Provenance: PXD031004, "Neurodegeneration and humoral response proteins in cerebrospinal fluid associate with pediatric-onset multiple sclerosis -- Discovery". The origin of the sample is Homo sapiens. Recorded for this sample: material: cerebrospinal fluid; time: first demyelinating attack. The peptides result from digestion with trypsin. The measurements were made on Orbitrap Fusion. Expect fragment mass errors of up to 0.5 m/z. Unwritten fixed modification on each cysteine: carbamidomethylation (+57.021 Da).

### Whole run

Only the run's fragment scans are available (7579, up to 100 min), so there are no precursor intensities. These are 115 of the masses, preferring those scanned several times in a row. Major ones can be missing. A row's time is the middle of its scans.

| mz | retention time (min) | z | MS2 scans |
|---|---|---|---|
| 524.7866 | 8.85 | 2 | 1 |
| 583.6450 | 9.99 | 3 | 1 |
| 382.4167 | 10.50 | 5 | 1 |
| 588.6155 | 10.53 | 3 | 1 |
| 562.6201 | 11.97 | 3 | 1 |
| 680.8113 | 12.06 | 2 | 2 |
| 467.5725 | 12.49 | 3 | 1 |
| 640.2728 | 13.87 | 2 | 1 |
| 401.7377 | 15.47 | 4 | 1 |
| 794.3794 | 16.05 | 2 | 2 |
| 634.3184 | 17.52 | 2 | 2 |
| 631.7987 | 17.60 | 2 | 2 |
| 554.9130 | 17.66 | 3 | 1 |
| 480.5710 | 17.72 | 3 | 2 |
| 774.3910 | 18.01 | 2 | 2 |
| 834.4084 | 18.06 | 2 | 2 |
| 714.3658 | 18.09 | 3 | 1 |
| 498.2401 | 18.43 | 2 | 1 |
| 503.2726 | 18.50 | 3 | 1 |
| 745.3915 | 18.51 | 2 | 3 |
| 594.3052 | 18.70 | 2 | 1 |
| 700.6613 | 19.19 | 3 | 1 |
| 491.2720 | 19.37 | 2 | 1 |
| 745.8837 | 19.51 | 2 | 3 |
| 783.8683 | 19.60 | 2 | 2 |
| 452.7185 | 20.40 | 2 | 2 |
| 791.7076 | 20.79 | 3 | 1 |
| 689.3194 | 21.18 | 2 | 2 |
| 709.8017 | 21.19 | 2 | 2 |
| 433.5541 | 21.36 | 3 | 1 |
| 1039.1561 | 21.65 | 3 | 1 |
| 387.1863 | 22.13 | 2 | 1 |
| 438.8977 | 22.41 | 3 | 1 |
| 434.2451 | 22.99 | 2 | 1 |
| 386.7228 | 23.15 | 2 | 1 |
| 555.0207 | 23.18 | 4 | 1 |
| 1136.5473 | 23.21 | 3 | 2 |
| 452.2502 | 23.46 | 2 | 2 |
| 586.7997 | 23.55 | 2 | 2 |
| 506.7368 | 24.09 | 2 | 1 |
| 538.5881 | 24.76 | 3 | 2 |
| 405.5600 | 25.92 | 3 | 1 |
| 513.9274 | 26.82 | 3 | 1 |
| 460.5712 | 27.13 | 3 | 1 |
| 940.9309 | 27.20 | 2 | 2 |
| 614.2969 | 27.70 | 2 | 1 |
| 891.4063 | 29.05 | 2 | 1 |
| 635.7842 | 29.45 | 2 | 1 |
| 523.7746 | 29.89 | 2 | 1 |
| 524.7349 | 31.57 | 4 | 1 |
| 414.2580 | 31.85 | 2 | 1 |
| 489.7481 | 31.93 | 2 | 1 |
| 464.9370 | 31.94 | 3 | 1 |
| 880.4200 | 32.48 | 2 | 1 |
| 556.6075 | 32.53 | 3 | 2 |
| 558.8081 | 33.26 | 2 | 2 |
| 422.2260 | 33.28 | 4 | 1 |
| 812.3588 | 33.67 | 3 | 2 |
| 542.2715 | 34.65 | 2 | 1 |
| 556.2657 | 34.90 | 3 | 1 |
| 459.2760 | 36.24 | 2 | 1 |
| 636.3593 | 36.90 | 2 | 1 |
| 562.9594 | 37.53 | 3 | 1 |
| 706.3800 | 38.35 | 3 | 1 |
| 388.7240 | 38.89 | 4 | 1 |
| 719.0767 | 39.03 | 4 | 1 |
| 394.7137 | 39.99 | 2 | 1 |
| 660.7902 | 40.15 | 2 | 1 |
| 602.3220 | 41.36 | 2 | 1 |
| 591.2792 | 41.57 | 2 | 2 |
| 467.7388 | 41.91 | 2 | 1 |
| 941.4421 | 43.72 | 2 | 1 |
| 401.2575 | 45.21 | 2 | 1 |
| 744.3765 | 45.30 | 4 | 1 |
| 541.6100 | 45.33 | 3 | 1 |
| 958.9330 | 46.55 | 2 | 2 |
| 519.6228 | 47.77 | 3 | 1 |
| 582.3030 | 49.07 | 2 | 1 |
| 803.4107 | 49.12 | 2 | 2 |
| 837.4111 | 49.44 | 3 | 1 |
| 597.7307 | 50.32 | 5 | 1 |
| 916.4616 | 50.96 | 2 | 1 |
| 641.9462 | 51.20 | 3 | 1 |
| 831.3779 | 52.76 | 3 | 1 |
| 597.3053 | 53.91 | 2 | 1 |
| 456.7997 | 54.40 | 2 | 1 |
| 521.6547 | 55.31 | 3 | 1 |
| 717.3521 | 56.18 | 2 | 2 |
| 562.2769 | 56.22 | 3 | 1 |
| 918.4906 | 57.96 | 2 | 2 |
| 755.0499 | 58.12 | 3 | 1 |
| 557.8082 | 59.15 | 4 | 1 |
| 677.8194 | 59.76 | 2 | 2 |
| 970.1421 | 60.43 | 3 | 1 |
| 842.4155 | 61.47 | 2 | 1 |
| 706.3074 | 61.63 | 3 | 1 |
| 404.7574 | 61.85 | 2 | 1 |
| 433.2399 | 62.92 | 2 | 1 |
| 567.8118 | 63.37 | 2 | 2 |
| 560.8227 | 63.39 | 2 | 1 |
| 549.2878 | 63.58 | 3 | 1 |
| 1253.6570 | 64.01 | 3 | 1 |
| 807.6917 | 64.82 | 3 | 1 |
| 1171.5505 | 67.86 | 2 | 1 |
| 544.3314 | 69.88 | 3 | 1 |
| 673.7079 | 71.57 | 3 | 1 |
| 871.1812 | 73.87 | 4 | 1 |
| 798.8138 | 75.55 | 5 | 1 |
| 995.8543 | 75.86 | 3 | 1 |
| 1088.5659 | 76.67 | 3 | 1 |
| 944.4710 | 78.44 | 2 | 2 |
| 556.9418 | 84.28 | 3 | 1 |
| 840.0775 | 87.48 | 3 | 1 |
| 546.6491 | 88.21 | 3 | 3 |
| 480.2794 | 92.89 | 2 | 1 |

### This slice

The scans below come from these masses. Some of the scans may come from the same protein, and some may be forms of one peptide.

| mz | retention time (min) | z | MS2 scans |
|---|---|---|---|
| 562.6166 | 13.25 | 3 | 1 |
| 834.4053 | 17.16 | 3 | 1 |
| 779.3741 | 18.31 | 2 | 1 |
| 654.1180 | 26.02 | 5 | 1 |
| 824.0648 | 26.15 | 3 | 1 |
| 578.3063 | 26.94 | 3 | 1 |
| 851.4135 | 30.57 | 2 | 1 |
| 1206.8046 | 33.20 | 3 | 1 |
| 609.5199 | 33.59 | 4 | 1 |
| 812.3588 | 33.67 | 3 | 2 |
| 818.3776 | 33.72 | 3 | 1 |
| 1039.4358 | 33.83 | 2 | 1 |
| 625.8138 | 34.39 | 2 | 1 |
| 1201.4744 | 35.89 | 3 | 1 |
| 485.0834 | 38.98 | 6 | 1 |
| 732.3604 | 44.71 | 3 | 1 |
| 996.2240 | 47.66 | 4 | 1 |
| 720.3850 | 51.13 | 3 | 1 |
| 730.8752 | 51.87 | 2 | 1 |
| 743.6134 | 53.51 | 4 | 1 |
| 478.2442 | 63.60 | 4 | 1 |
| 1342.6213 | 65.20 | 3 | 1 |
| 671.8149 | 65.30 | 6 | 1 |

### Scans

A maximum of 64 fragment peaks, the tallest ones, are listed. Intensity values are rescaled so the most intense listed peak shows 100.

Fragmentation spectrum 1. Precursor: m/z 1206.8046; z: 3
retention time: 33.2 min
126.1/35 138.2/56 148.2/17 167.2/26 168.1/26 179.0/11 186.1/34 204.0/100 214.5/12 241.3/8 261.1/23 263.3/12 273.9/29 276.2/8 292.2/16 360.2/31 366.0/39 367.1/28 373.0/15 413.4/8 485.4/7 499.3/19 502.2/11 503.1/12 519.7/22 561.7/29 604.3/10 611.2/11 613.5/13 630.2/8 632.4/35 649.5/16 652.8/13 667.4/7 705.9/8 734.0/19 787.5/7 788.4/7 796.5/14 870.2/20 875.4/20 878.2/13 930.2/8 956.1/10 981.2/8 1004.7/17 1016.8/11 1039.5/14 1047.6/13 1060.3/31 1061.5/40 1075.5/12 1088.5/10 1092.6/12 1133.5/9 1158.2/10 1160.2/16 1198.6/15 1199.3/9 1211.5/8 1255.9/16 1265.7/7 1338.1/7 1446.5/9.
Peptide matches:
1. M(+15.99)QEDEFDQGNQEQEDNSNAEMEEENASNVNK [fairly confident]
Source protein: SPARC-like protein 1 (SPARCL1, Q14515)
Identified fragments:
261.1 y(2)+
276.2 b(2)+
360.2 y(3)+
502.2 b(4)-H2O+
503.1 b(4)-NH3+ or y(9)++
632.4 y(6)+
875.4 y(8)+
1004.7 y(9)+
1039.5 b(8)+
1133.5 y(10)+

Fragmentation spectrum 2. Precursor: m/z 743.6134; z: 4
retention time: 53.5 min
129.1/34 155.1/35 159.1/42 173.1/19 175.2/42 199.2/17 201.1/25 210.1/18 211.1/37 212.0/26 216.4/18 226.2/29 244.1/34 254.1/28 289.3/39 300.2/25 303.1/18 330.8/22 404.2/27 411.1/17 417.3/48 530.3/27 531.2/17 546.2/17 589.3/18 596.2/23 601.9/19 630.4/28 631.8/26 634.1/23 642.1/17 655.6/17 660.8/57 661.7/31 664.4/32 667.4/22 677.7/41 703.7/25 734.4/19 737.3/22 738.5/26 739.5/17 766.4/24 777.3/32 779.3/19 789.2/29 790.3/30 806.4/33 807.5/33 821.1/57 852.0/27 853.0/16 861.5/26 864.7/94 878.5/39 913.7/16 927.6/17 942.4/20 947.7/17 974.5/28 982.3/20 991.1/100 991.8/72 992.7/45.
Peptide matches:
1. LSENTDFLAPGVSSFTDSNQQESITKR [confident]
Source protein: SPARC-like protein 1 (SPARCL1, Q14515)
Identified fragments:
175.2 y(1)+
201.1 b(2)+
303.1 y(2)+ or y(5)++
404.2 y(3)+
777.3 y(13)++
807.5 b(7)+
821.1 y(14)++
861.5 y(7)+
864.7 y(15)++
942.4 y(17)++
974.5 b(9)-NH3+
991.1 y(18)++

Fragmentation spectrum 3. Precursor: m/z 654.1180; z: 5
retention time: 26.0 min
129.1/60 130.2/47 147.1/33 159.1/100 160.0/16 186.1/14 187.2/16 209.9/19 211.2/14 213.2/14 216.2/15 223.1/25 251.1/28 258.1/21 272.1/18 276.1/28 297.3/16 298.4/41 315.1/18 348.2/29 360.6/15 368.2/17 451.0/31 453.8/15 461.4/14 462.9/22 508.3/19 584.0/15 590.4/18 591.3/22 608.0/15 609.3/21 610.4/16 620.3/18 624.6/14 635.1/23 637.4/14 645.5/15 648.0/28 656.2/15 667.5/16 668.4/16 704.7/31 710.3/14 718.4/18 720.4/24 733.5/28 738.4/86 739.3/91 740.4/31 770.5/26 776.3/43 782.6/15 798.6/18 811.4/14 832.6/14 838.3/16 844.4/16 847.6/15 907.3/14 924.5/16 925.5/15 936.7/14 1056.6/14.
Peptide matches:
1. HIQETEWQSQEGKTGLEAISNHKETEEK [confident]
Source protein: SPARC-like protein 1 (SPARCL1, Q14515)
Identified fragments:
129.1 y(1)-H2O+
147.1 y(1)+
159.1 imm. W
223.1 a(2)+
251.1 b(2)+
258.1 y(2)-H2O+
276.1 y(2)+
451.0 y(7)++
462.9 b(7)++
508.3 b(4)+
609.3 b(5)+
710.3 a(6)+ or y(19)+++
738.4 b(6)+
739.3 y(20)+++
907.3 b(7)-NH3+ or y(16)++
924.5 b(7)+

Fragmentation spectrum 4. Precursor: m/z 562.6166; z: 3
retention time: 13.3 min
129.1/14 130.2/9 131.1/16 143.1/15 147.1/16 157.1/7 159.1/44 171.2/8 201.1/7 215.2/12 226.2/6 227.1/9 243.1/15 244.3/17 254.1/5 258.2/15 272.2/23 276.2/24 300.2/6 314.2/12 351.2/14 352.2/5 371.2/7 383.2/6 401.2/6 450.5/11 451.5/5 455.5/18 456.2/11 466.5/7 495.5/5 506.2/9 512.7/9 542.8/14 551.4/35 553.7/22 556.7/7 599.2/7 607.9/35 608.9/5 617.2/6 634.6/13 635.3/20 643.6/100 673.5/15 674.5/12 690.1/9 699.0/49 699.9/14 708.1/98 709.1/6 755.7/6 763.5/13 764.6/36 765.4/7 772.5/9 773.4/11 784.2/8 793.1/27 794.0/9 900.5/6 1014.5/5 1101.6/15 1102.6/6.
Compared with scan 3, the neutral mass is about 1580.73 Da lighter. The peaks in common include that scan's y(1)+, y(2)+ and y(7)++.
Peptide matches:
1. TGLEAISNHKETEEK [confident]
Source protein: SPARC-like protein 1 (SPARCL1, Q14515)
Identified fragments:
129.1 y(1)-H2O+
131.1 a(2)+
147.1 y(1)+
159.1 b(2)+
201.1 b(4)++
244.3 a(3)+
258.2 y(2)-H2O+
272.2 b(3)+
276.2 y(2)+
351.2 b(10)+++
383.2 b(4)-H2O+
401.2 b(4)+
450.5 y(7)++
506.2 y(4)+
551.4 y(9)++
556.7 parent-H2O+++
607.9 y(10)++
617.2 y(5)-H2O+
635.3 y(5)+
643.6 y(11)++
699.0 y(12)-H2O++
708.1 y(12)++
763.5 y(6)+
764.6 y(13)++
793.1 y(14)++
900.5 y(7)+
1014.5 y(8)+
1101.6 y(9)+
1102.6 y(9)+ 13C

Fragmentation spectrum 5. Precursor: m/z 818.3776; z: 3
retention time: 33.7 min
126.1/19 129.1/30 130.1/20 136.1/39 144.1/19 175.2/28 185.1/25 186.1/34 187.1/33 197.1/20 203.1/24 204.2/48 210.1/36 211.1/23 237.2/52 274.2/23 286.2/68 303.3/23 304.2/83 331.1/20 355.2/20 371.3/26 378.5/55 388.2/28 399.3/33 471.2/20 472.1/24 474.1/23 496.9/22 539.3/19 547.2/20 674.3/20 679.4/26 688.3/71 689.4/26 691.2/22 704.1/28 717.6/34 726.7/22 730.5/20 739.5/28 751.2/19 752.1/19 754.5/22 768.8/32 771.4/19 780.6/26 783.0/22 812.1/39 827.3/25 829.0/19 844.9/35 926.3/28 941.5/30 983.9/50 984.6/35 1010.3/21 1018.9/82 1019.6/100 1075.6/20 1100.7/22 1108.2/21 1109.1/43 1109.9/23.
Peptide matches:
1. SDTIANYELVYKDGEHGEEQR [confident]
Source protein: Receptor-type tyrosine-protein phosphatase delta (PTPRD, P23468)
Identified fragments:
136.1 imm. Y
175.2 y(1)+
185.1 b(2)-H2O+
203.1 b(2)+
286.2 b(3)-H2O+ or y(2)-NH3+
303.3 y(2)+
304.2 b(3)+
378.5 y(6)++
399.3 b(4)-H2O+
471.2 y(8)++ or b(5)-NH3+
674.3 y(11)++
717.6 y(18)+++
780.6 y(13)++
844.9 y(14)++
941.5 y(8)+
983.9 y(16)++
1018.9 y(17)++
1075.6 y(18)++

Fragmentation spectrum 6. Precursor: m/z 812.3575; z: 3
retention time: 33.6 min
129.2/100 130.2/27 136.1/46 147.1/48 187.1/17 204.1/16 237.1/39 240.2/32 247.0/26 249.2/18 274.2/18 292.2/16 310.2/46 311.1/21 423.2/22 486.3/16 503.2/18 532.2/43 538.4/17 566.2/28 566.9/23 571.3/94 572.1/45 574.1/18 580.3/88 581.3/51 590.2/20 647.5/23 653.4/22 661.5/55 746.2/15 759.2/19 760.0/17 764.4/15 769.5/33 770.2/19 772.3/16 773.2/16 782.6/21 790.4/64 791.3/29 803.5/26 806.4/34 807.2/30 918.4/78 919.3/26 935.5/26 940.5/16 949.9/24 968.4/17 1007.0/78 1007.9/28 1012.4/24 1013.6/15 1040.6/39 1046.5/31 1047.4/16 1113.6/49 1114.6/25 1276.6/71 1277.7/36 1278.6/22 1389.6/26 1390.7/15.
Peptide matches:
1. ERMDEEQKLYTDDEDDIYK [confident]
Source protein: Secretogranin-2 (SCG2, P13521)
Identified fragments:
129.2 y(1)-H2O+
136.1 imm. Y
147.1 y(1)+
292.2 y(2)-H2O+
310.2 y(2)+
423.2 y(3)+
532.2 b(4)+
538.4 y(4)+
571.3 b(9)-H2O++
580.3 b(9)++
653.4 y(5)+
764.4 y(6)-H2O+
769.5 y(18)+++
770.2 b(12)++
772.3 b(6)-H2O+
790.4 b(6)+
791.3 b(6)+ 13C
806.4 parent-H2O+++
918.4 b(7)+
919.3 b(7)+ 13C
940.5 b(15)-H2O++
1007.0 b(16)++
1012.4 y(8)+
1013.6 y(8)+ 13C
1046.5 b(8)+
1047.4 b(8)+ 13C
1113.6 y(9)+
1114.6 y(9)+ 13C
1276.6 y(10)+
1277.7 y(10)+ 13C
1389.6 y(11)+
1390.7 y(11)+ 13C

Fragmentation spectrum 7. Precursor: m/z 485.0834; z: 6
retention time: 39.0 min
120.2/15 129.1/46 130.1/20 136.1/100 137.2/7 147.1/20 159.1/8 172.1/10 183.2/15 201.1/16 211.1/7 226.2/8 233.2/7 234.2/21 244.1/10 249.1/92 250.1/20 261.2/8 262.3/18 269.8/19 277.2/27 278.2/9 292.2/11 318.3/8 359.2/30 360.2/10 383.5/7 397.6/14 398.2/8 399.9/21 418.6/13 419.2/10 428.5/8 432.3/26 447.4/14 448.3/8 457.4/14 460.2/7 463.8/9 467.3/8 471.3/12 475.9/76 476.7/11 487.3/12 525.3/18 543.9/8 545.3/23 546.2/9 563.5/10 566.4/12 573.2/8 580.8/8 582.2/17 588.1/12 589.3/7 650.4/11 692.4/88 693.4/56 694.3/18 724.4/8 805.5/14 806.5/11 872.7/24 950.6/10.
Peptide matches:
1. RKPIAGGGGFSDKDLEDIVGGGEYKPDK [confident]
Source protein: CD99 antigen-like protein 2 (CD99L2, Q8TCZ2)
Identified fragments:
120.2 imm. F
129.1 a(1)+ or y(1)-H2O+
136.1 imm. Y
147.1 y(1)+
244.1 y(2)-H2O+ or y(4)++
262.3 y(2)+
359.2 y(3)+
360.2 y(3)+ 13C
447.4 y(8)++
471.3 b(10)++
475.9 y(9)++
487.3 y(4)+
525.3 y(10)++
543.9 b(16)+++
566.4 b(5)+
650.4 y(5)+
872.7 b(17)++
950.6 y(9)+

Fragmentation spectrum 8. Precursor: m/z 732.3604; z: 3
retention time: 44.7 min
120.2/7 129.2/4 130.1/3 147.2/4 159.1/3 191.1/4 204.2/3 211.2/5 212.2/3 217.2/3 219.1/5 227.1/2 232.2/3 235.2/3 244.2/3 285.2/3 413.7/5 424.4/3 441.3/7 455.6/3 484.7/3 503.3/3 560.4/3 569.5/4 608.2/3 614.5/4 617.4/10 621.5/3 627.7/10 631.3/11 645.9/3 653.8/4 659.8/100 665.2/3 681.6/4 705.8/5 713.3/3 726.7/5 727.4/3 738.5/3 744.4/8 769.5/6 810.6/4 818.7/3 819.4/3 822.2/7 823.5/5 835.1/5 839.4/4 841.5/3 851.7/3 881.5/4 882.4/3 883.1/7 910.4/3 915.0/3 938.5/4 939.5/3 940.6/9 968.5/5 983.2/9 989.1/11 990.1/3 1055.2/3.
Peptide matches:
1. FAPPNMQAAEAVSHIQSSGPR [confident]
Source protein: V-set and transmembrane domain-containing protein 2B (VSTM2B, A6NLU5)
Identified fragments:
191.1 a(2)+
219.1 b(2)+
503.3 y(5)+
627.7 y(18)+++
631.3 y(6)+
659.8 y(19)+++
727.4 y(7)-NH3+
744.4 y(7)+
910.4 b(9)-H2O+
940.6 y(18)++
968.5 y(9)+
989.1 y(19)++

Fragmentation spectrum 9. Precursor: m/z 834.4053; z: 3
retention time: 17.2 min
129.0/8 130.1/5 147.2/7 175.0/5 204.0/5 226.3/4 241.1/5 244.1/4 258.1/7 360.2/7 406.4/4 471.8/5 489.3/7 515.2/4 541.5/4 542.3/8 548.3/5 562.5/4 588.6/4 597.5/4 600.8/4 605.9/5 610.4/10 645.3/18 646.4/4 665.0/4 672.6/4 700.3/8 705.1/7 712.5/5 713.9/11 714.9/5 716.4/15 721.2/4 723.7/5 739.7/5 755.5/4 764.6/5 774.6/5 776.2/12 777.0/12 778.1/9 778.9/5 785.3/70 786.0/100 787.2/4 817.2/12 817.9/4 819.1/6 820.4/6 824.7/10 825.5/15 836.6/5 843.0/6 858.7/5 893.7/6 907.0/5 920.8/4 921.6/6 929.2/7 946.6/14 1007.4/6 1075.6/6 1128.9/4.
Peptide matches:
1. KKSEHPESSLSSEEETAGVENVK [confident]
Source protein: Receptor-type tyrosine-protein phosphatase N2 (PTPRN2, Q92932)
Identified fragments:
147.2 y(1)+
360.2 y(3)+
489.3 y(4)+
605.9 b(11)++
610.4 b(5)+
645.3 y(6)+
713.9 b(13)++
716.4 y(7)+
786.0 b(22)+++
817.2 y(8)+
824.7 y(16)-H2O++ or y(16)-NH3++
836.6 b(7)+
843.0 b(15)++
946.6 y(9)+ or y(18)++
1075.6 y(10)+

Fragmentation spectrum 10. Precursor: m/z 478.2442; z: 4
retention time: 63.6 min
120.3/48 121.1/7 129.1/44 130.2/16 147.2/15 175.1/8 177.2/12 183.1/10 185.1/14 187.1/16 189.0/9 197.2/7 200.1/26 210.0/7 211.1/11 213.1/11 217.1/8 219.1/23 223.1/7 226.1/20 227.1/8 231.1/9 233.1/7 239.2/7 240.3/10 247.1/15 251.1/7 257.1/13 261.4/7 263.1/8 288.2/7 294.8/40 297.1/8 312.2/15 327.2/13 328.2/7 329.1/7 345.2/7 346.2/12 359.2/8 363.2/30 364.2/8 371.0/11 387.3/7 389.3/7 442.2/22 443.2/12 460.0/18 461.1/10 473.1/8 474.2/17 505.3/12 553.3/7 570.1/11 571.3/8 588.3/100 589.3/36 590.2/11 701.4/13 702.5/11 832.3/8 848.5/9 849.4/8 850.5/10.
Peptide matches:
1. AQGFTEDTIVFLPQTDK [confident]
Source protein: Prostaglandin-H2 D-isomerase (PTGDS, P41222)
Identified fragments:
120.3 imm. F
129.1 y(1)-H2O+
147.2 y(1)+
183.1 b(2)-NH3+
200.1 b(2)+
239.2 b(3)-H2O+
257.1 b(3)+
294.8 y(5)++
345.2 y(3)-H2O+
363.2 y(3)+
364.2 y(3)+ 13C
505.3 b(5)+
588.3 y(5)+
589.3 y(5)+ 13C
701.4 y(6)+
832.3 b(8)-H2O+
848.5 y(7)+
850.5 b(8)+

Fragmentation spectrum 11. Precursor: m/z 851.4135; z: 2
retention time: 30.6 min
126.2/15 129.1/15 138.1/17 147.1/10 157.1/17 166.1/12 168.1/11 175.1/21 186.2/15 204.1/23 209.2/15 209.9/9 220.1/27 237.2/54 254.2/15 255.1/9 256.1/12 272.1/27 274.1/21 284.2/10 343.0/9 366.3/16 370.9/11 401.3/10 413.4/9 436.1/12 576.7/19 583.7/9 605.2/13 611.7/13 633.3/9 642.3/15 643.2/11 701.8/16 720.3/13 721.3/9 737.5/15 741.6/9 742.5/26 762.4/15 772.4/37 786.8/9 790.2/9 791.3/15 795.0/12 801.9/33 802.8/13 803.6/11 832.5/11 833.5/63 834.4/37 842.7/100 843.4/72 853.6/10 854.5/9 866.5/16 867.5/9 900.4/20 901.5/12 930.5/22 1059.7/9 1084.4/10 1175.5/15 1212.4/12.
Peptide matches:
1. RDELEEGAPSQAMLR [confident]
Source protein: Neuroendocrine convertase 1 (PCSK1, P29120)
Identified fragments:
129.1 a(1)+
157.1 y(1)-H2O+
175.1 y(1)+
254.2 b(2)-H2O+
272.1 b(2)+
642.3 b(12)++ or y(12)-H2O++
772.4 b(6)+
842.7 parent-H2O++
843.4 parent-NH3++
900.4 b(8)+
901.5 b(8)+ 13C
930.5 y(9)+
1084.4 b(10)+
1212.4 b(11)+

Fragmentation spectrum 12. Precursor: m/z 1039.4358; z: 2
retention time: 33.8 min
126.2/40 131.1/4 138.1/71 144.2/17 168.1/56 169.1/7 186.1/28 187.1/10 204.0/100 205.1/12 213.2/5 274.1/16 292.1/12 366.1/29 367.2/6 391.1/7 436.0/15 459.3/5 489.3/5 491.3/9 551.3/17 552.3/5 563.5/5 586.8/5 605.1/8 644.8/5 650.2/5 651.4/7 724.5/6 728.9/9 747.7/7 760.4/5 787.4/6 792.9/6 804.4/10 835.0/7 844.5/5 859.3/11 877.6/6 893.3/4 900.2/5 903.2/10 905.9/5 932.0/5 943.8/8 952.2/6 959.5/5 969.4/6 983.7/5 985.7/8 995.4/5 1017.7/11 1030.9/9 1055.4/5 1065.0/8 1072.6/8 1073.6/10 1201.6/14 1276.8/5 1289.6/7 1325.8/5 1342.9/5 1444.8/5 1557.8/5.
Peptide matches:
1. ICSCNEIEGDLHVDCEK [fairly confident]
Source protein: SLIT and NTRK-like protein 1 (SLITRK1, Q96PX8)
Identified fragments:
274.1 b(2)+
436.0 y(3)+
551.3 y(4)+
552.3 y(4)+ 13C
650.2 y(5)+
787.4 y(6)+
859.3 b(7)-H2O+
877.6 b(7)+
903.2 y(15)++
1055.4 y(9)-NH3+
1072.6 y(9)+
1201.6 y(10)+
1557.8 y(13)+

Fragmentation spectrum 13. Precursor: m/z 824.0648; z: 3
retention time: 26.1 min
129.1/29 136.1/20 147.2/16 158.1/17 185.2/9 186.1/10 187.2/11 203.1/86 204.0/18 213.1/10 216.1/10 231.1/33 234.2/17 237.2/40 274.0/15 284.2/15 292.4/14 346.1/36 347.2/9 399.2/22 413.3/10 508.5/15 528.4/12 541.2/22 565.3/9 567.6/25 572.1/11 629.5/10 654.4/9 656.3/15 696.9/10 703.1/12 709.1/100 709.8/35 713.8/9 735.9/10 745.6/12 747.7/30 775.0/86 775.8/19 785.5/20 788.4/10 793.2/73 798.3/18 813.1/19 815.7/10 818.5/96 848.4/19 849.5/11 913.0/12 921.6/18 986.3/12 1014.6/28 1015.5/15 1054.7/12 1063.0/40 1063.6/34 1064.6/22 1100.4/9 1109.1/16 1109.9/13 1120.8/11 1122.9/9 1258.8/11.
Peptide matches:
1. MVDPGEEQPTQENPKENTLVSK [confident]
Source protein: Neuroendocrine convertase 1 (PCSK1, P29120)
Identified fragments:
129.1 y(1)-H2O+
147.2 y(1)+
203.1 a(2)+
213.1 b(2)-H2O+
216.1 y(2)-H2O+
231.1 b(2)+
234.2 y(2)+
346.1 b(3)+
508.5 y(9)++
565.3 y(10)++
709.1 y(19)+++
747.7 y(20)+++
793.2 y(14)++
921.6 y(16)++
986.3 y(17)++
1014.6 y(18)++
1063.0 y(19)++
1120.8 y(20)++
1258.8 y(11)+

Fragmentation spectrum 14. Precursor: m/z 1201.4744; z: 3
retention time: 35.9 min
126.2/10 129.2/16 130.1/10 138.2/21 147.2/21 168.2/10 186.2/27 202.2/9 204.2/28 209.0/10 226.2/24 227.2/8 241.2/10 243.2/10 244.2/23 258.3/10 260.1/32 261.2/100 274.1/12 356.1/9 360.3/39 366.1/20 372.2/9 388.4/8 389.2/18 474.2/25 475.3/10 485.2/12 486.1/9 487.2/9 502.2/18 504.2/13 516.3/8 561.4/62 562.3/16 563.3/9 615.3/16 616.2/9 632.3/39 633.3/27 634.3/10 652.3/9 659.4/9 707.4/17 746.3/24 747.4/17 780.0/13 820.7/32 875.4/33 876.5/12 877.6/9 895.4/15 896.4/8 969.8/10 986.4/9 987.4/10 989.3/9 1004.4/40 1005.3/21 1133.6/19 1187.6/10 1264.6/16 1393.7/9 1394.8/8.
Relative to scan 1, the neutral mass is about 15.99 Da lighter. Shared peaks include that scan's y(2)+, y(3)+, y(6)+, y(8)+, y(9)+ and y(10)+. Shifted by that mass: that scan's b(2)+ to 260.1.
Peptide matches:
1. MQEDEFDQGNQEQEDNSNAEMEEENASNVNK [confident]
Source protein: SPARC-like protein 1 (SPARCL1, Q14515)
Identified fragments:
147.2 y(1)+
243.2 y(2)-H2O+ or b(2)-NH3+
260.1 b(2)+
261.2 y(2)+
360.3 y(3)+
389.2 b(3)+
474.2 y(4)+
475.3 y(4)+ 13C
504.2 b(4)+
561.4 y(5)+
562.3 y(5)+ 13C
615.3 y(6)-NH3+ or b(5)-H2O+
632.3 y(6)+
746.3 y(7)+
875.4 y(8)+
876.5 y(8)+ 13C
895.4 b(7)+
896.4 b(7)+ 13C
987.4 y(9)-NH3+
1004.4 y(9)+
1005.3 y(9)+ 13C
1133.6 y(10)+
1264.6 y(11)+
1393.7 y(12)+
1394.8 y(12)+ 13C

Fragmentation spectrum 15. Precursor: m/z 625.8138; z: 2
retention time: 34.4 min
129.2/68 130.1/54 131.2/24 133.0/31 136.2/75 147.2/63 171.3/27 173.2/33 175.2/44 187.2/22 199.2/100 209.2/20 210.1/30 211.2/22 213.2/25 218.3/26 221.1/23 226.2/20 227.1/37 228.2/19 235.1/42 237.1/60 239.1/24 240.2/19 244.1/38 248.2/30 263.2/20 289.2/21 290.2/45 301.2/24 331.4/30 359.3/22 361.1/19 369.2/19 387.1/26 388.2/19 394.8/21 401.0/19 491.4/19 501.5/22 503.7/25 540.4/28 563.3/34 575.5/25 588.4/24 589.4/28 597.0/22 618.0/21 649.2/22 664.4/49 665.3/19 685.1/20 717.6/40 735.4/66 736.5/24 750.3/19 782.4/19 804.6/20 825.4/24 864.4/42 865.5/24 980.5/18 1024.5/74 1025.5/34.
Peptide matches:
1. EPCGPLGGPAPAK [confident]
Source protein: SKI family transcriptional corepressor 1 (SKOR1, P84550)
Identified fragments:
129.2 y(1)-H2O+
147.2 y(1)+
199.2 a(2)+
209.2 b(2)-H2O+
218.3 y(2)+
227.1 b(2)+
359.3 a(3)+
369.2 y(4)-NH3+ or b(3)-H2O+
387.1 b(3)+
540.4 y(6)+
750.3 b(8)-H2O+
864.4 y(10)+
865.5 y(10)+ 13C
1024.5 y(11)+
1025.5 y(11)+ 13C

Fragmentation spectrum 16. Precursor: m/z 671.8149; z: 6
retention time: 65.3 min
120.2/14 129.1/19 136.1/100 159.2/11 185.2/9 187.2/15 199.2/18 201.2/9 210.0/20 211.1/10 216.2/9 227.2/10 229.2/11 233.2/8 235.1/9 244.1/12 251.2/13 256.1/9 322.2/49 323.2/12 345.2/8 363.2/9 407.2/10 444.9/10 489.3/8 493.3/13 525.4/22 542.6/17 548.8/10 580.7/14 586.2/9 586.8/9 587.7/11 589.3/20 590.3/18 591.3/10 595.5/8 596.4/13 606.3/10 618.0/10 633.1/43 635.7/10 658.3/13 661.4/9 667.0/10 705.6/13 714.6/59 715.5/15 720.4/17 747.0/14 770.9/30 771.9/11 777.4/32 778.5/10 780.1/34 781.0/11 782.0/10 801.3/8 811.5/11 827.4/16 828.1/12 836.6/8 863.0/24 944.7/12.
Peptide matches:
1. SPHWGSTYSVSVVETDYDQYALLYSQGSKGPGEDFR [fairly confident]
Source protein: Prostaglandin-H2 D-isomerase (PTGDS, P41222)
Identified fragments:
120.2 imm. F
136.1 imm. Y
159.2 imm. W
185.2 b(2)+
322.2 y(2)+ or b(3)+
595.5 b(11)++
633.1 y(12)++
714.6 y(13)++
720.4 y(6)+
777.4 y(7)+
778.5 y(7)+ 13C
944.7 y(17)++

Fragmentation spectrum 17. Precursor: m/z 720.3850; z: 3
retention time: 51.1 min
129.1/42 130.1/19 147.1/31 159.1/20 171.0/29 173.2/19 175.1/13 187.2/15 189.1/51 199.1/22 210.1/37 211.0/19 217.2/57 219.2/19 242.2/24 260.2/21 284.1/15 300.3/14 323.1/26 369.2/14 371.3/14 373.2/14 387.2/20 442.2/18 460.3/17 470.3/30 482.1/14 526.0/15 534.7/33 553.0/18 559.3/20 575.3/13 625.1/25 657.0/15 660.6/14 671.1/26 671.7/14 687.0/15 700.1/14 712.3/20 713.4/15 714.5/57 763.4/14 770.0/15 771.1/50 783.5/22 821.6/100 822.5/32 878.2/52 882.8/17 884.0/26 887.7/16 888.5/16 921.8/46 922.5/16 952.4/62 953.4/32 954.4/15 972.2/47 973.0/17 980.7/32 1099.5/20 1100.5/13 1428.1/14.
Peptide matches:
1. SETSITLSWSPPRQESIIK [confident]
Source protein: Receptor-type tyrosine-protein phosphatase S (PTPRS, Q13332)
Identified fragments:
129.1 y(1)-H2O+
147.1 y(1)+
159.1 imm. W
187.2 y(3)++
189.1 a(2)+
199.1 b(2)-H2O+
217.2 b(2)+
242.2 y(2)-H2O+
260.2 y(2)+
300.3 b(3)-H2O+
373.2 y(3)+
387.2 b(4)-H2O+
460.3 y(4)+
534.7 y(9)++
671.1 y(11)++
771.1 y(13)++
821.6 y(14)++
878.2 y(15)++
921.8 y(16)++
972.2 y(17)++

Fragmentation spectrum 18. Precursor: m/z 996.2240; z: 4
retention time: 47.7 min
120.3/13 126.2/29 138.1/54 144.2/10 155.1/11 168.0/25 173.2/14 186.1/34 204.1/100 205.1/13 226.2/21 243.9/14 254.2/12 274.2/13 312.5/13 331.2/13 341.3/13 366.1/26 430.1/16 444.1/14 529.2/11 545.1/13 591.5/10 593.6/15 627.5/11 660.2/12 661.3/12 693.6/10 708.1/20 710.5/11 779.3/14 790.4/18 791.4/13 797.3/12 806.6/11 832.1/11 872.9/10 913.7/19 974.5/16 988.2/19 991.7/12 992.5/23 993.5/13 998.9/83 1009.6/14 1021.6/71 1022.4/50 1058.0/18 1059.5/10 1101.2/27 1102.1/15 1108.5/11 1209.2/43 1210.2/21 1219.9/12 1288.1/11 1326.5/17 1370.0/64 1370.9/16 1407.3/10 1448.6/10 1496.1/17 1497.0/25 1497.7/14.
Peptide matches:
1. LSENTDFLAPGVSSFTDSNQQESITKREENQEQPR [fairly confident]
Source protein: SPARC-like protein 1 (SPARCL1, Q14515)
Identified fragments:
120.3 imm. F
173.2 a(2)+
254.2 y(2)-H2O+
444.1 b(4)+
529.2 y(4)+
545.1 b(5)+
660.2 b(6)+
708.1 y(11)++
790.4 b(7)-NH3+
806.6 y(20)+++
913.7 y(23)+++
974.5 b(9)-NH3+
1021.6 y(27)+++
1058.0 y(17)++
1059.5 y(28)+++
1101.2 y(18)++
1108.5 y(29)+++
1209.2 y(20)++
1370.0 y(23)++
1496.1 y(26)++

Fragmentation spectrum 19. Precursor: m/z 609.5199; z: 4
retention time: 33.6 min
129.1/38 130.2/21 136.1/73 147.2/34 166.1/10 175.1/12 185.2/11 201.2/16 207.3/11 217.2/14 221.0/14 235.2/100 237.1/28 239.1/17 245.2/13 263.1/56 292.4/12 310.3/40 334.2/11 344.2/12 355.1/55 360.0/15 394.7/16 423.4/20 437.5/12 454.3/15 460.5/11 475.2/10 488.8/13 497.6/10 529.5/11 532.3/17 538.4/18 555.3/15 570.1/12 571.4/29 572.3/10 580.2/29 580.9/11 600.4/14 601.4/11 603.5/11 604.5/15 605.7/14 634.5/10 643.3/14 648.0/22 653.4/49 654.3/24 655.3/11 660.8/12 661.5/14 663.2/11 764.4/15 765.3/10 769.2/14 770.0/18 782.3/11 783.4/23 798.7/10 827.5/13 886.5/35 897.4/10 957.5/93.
The same neutral mass as scan 6, at another charge and at about the same time. Recurring here: scan 6's b(4)+, b(9)++, b(12)++, y(1)+, y(2)+, y(3)+, y(4)+ and y(5)+.
Peptide matches:
1. ERMDEEQKLYTDDEDDIYK [confident]
Source protein: Secretogranin-2 (SCG2, P13521)
Identified fragments:
129.1 y(1)-H2O+
136.1 imm. Y
147.2 y(1)+
310.3 y(2)+
423.4 y(3)+
532.3 b(4)+
538.4 y(4)+
580.2 b(9)++
643.3 b(5)-H2O+
653.4 y(5)+
654.3 y(5)+ 13C
764.4 y(6)-H2O+
770.0 b(12)++
782.3 y(6)+
827.5 b(13)++
897.4 y(7)+

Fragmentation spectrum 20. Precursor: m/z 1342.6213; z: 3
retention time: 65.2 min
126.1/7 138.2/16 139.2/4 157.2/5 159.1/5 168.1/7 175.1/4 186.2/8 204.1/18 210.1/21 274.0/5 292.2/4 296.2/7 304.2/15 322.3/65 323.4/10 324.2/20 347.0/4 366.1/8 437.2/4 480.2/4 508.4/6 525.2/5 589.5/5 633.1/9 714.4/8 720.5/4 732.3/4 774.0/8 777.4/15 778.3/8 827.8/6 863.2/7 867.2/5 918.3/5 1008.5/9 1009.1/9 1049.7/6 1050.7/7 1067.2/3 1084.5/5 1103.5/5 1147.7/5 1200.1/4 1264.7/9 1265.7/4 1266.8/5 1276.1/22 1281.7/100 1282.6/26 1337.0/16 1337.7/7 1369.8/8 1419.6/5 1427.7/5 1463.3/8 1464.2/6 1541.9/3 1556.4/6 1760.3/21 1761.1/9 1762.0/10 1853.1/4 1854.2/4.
Same neutral mass as scan 16, at another charge and at about the same time. Shared peaks include scan 16's y(6)+, y(7)+, y(12)++ and y(13)++.
Peptide matches:
1. SPHWGSTYSVSVVETDYDQYALLYSQGSKGPGEDFR [fairly confident]
Source protein: Prostaglandin-H2 D-isomerase (PTGDS, P41222)
Identified fragments:
159.1 imm. W
175.1 y(1)+
304.2 b(3)-H2O+ or y(2)-H2O+
322.3 y(2)+ or b(3)+
437.2 y(3)+
480.2 a(4)+
508.4 b(4)+
589.5 y(11)++
633.1 y(12)++
714.4 y(13)++
720.5 y(6)+
777.4 y(7)+
778.3 y(7)+ 13C
827.8 y(15)++
863.2 y(16)++
867.2 b(16)++
1008.5 y(18)++
1049.7 y(10)+
1084.5 b(10)-H2O+
1147.7 y(20)++
1264.7 y(12)+
1265.7 y(12)+ 13C
1281.7 y(34)+++
1337.0 parent-H2O+++
1369.8 y(24)++ or b(13)-H2O+
1419.6 y(25)++
1427.7 y(13)+

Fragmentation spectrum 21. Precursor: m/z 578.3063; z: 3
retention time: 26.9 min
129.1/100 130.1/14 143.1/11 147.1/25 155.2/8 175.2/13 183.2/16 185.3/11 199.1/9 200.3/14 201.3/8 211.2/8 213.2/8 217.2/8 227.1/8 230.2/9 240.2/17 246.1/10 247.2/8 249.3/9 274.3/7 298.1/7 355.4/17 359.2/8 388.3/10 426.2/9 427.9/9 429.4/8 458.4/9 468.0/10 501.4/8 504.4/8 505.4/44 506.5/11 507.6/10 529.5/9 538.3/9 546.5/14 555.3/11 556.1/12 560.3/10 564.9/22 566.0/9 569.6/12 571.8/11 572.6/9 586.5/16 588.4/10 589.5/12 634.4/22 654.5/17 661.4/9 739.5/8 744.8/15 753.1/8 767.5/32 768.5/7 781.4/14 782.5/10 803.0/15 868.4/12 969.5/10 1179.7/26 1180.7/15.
Peptide matches:
1. KAPEKPLTSFEGMAAR [confident]
Source protein: Leucine zipper protein 2 (LUZP2, Q86TE4)
Identified fragments:
175.2 y(1)+
183.2 b(2)-NH3+
200.3 b(2)+
246.1 y(2)+
426.2 b(4)+
429.4 b(12)+++
468.0 b(9)-H2O++
505.4 y(5)+
506.5 y(5)+ 13C
634.4 y(6)+
654.5 y(12)++
744.8 b(14)++
767.5 y(14)++
781.4 y(7)+
803.0 y(15)++
868.4 y(8)+
969.5 y(9)+
1179.7 y(11)+
1180.7 y(11)+ 13C

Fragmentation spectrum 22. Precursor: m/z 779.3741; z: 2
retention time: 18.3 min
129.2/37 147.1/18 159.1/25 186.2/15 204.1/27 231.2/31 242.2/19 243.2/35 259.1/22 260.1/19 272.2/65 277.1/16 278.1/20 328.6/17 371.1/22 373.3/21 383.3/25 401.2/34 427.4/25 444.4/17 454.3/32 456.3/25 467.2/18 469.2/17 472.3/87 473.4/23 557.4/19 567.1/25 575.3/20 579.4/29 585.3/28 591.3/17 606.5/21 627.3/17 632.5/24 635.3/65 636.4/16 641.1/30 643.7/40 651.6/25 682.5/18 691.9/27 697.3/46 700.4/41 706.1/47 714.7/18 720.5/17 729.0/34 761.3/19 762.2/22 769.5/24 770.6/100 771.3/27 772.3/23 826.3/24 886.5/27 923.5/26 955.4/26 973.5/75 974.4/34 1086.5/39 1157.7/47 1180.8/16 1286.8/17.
Relative to scan 4, the neutral mass is about 128.09 Da lighter. Recurring here: that scan's b(2)+, b(3)+ and b(4)+. Moved by the same mass, divided by the ion's charge: that scan's y(6)+ to 635.3 (y(5)+ here), y(8)+ to 886.5 (y(7)+ here), y(9)+ to 973.5 (y(8)+ here), y(11)++ to 579.4 (y(10)++ here), y(12)++ to 643.7 (y(11)++ here).
Peptide matches:
1. TGLEAISNHKETEE [confident]
Source protein: SPARC-like protein 1 (SPARCL1, Q14515)
Identified fragments:
159.1 b(2)+
259.1 y(2)-H2O+
272.2 b(3)+
277.1 y(2)+
373.3 a(4)+
383.3 b(4)-H2O+
401.2 b(4)+
454.3 b(5)-H2O+
472.3 b(5)+
473.4 b(5)+ 13C
557.4 a(6)+
579.4 y(10)++
585.3 b(6)+
635.3 y(5)+
636.4 y(5)+ 13C
643.7 y(11)++
700.4 y(12)++
706.1 b(13)++
729.0 y(13)++
770.6 parent-H2O++
886.5 y(7)+
923.5 b(9)+
973.5 y(8)+
974.4 y(8)+ 13C
1086.5 y(9)+
1157.7 y(10)+
1180.8 b(11)+
1286.8 y(11)+

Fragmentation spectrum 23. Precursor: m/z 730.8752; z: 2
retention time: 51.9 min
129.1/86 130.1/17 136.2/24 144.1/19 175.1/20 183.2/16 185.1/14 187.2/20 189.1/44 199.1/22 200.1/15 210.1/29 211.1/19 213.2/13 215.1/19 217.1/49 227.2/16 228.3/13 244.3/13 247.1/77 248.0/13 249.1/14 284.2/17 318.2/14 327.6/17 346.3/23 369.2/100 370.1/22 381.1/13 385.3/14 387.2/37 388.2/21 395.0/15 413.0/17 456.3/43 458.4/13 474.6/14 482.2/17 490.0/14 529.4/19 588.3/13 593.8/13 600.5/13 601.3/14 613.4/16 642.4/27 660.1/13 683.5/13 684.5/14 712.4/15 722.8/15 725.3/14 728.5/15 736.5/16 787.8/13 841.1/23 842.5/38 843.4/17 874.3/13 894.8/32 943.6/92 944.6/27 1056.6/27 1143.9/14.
Peptide matches:
1. SETSITLSWSPPR [confident]
Source protein: Receptor-type tyrosine-protein phosphatase S (PTPRS, Q13332)
Identified fragments:
175.1 y(1)+
189.1 a(2)+
199.1 b(2)-H2O+
217.1 b(2)+
318.2 b(3)+
369.2 y(3)+
370.1 y(3)+ 13C
387.2 b(4)-H2O+
456.3 y(4)+
601.3 b(6)-H2O+
642.4 y(5)+
842.5 y(7)+
843.4 y(7)+ 13C
943.6 y(8)+
944.6 y(8)+ 13C
1056.6 y(9)+

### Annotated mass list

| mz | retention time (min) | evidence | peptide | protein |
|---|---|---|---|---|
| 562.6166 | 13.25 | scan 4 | TGLEAISNHKETEEK | SPARCL1 |
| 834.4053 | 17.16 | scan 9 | KKSEHPESSLSSEEETAGVENVK | PTPRN2 |
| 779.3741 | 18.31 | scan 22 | TGLEAISNHKETEE | SPARCL1 |
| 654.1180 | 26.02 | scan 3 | HIQETEWQSQEGKTGLEAISNHKETEEK | SPARCL1 |
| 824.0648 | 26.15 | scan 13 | MVDPGEEQPTQENPKENTLVSK | PCSK1 |
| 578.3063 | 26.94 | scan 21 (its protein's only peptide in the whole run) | KAPEKPLTSFEGMAAR | LUZP2 (rests on one peptide) |
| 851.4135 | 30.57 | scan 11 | RDELEEGAPSQAMLR | PCSK1 |
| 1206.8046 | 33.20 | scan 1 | M(+15.99)QEDEFDQGNQEQEDNSNAEMEEENASNVNK | SPARCL1 |
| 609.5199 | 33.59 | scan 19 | ERMDEEQKLYTDDEDDIYK | SCG2 |
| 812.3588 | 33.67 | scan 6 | ERMDEEQKLYTDDEDDIYK | SCG2 |
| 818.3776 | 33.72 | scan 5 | SDTIANYELVYKDGEHGEEQR | PTPRD |
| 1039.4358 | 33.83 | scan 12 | ICSCNEIEGDLHVDCEK | SLITRK1 |
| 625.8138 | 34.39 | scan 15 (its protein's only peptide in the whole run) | EPCGPLGGPAPAK | SKOR1 (rests on one peptide) |
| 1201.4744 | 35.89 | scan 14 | MQEDEFDQGNQEQEDNSNAEMEEENASNVNK | SPARCL1 |
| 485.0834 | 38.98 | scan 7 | RKPIAGGGGFSDKDLEDIVGGGEYKPDK | CD99L2 |
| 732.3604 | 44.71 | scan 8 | FAPPNMQAAEAVSHIQSSGPR | VSTM2B |
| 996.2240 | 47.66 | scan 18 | LSENTDFLAPGVSSFTDSNQQESITKREENQEQPR | SPARCL1 |
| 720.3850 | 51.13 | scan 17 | SETSITLSWSPPRQESIIK | PTPRS |
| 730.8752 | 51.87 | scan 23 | SETSITLSWSPPR | PTPRS |
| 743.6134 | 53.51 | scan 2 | LSENTDFLAPGVSSFTDSNQQESITKR | SPARCL1 |
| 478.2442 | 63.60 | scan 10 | AQGFTEDTIVFLPQTDK | PTGDS |
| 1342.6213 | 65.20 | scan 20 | SPHWGSTYSVSVVETDYDQYALLYSQGSKGPGEDFR | PTGDS |
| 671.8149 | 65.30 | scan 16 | SPHWGSTYSVSVVETDYDQYALLYSQGSKGPGEDFR | PTGDS |

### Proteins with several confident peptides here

- Scans 1, 2, 3, 4, 14, 18 and 22: 6 peptides of SPARC-like protein 1 (SPARCL1, Q14515). These scans cover residues 134-168 and 256-314 of its 664 residues.
- Scans 10, 16 and 20: 2 peptides of Prostaglandin-H2 D-isomerase (PTGDS, P41222). These scans cover residues 109-144 and 169-185 of its 190 residues.
- Scans 11 and 13: 2 peptides of Neuroendocrine convertase 1 (PCSK1, P29120). These scans cover residues 623-644 and 655-669 of its 753 residues.
- Scans 17 and 23: 2 peptides of Receptor-type tyrosine-protein phosphatase S (PTPRS, Q13332). These scans cover residues 537-555 of its 1948 residues.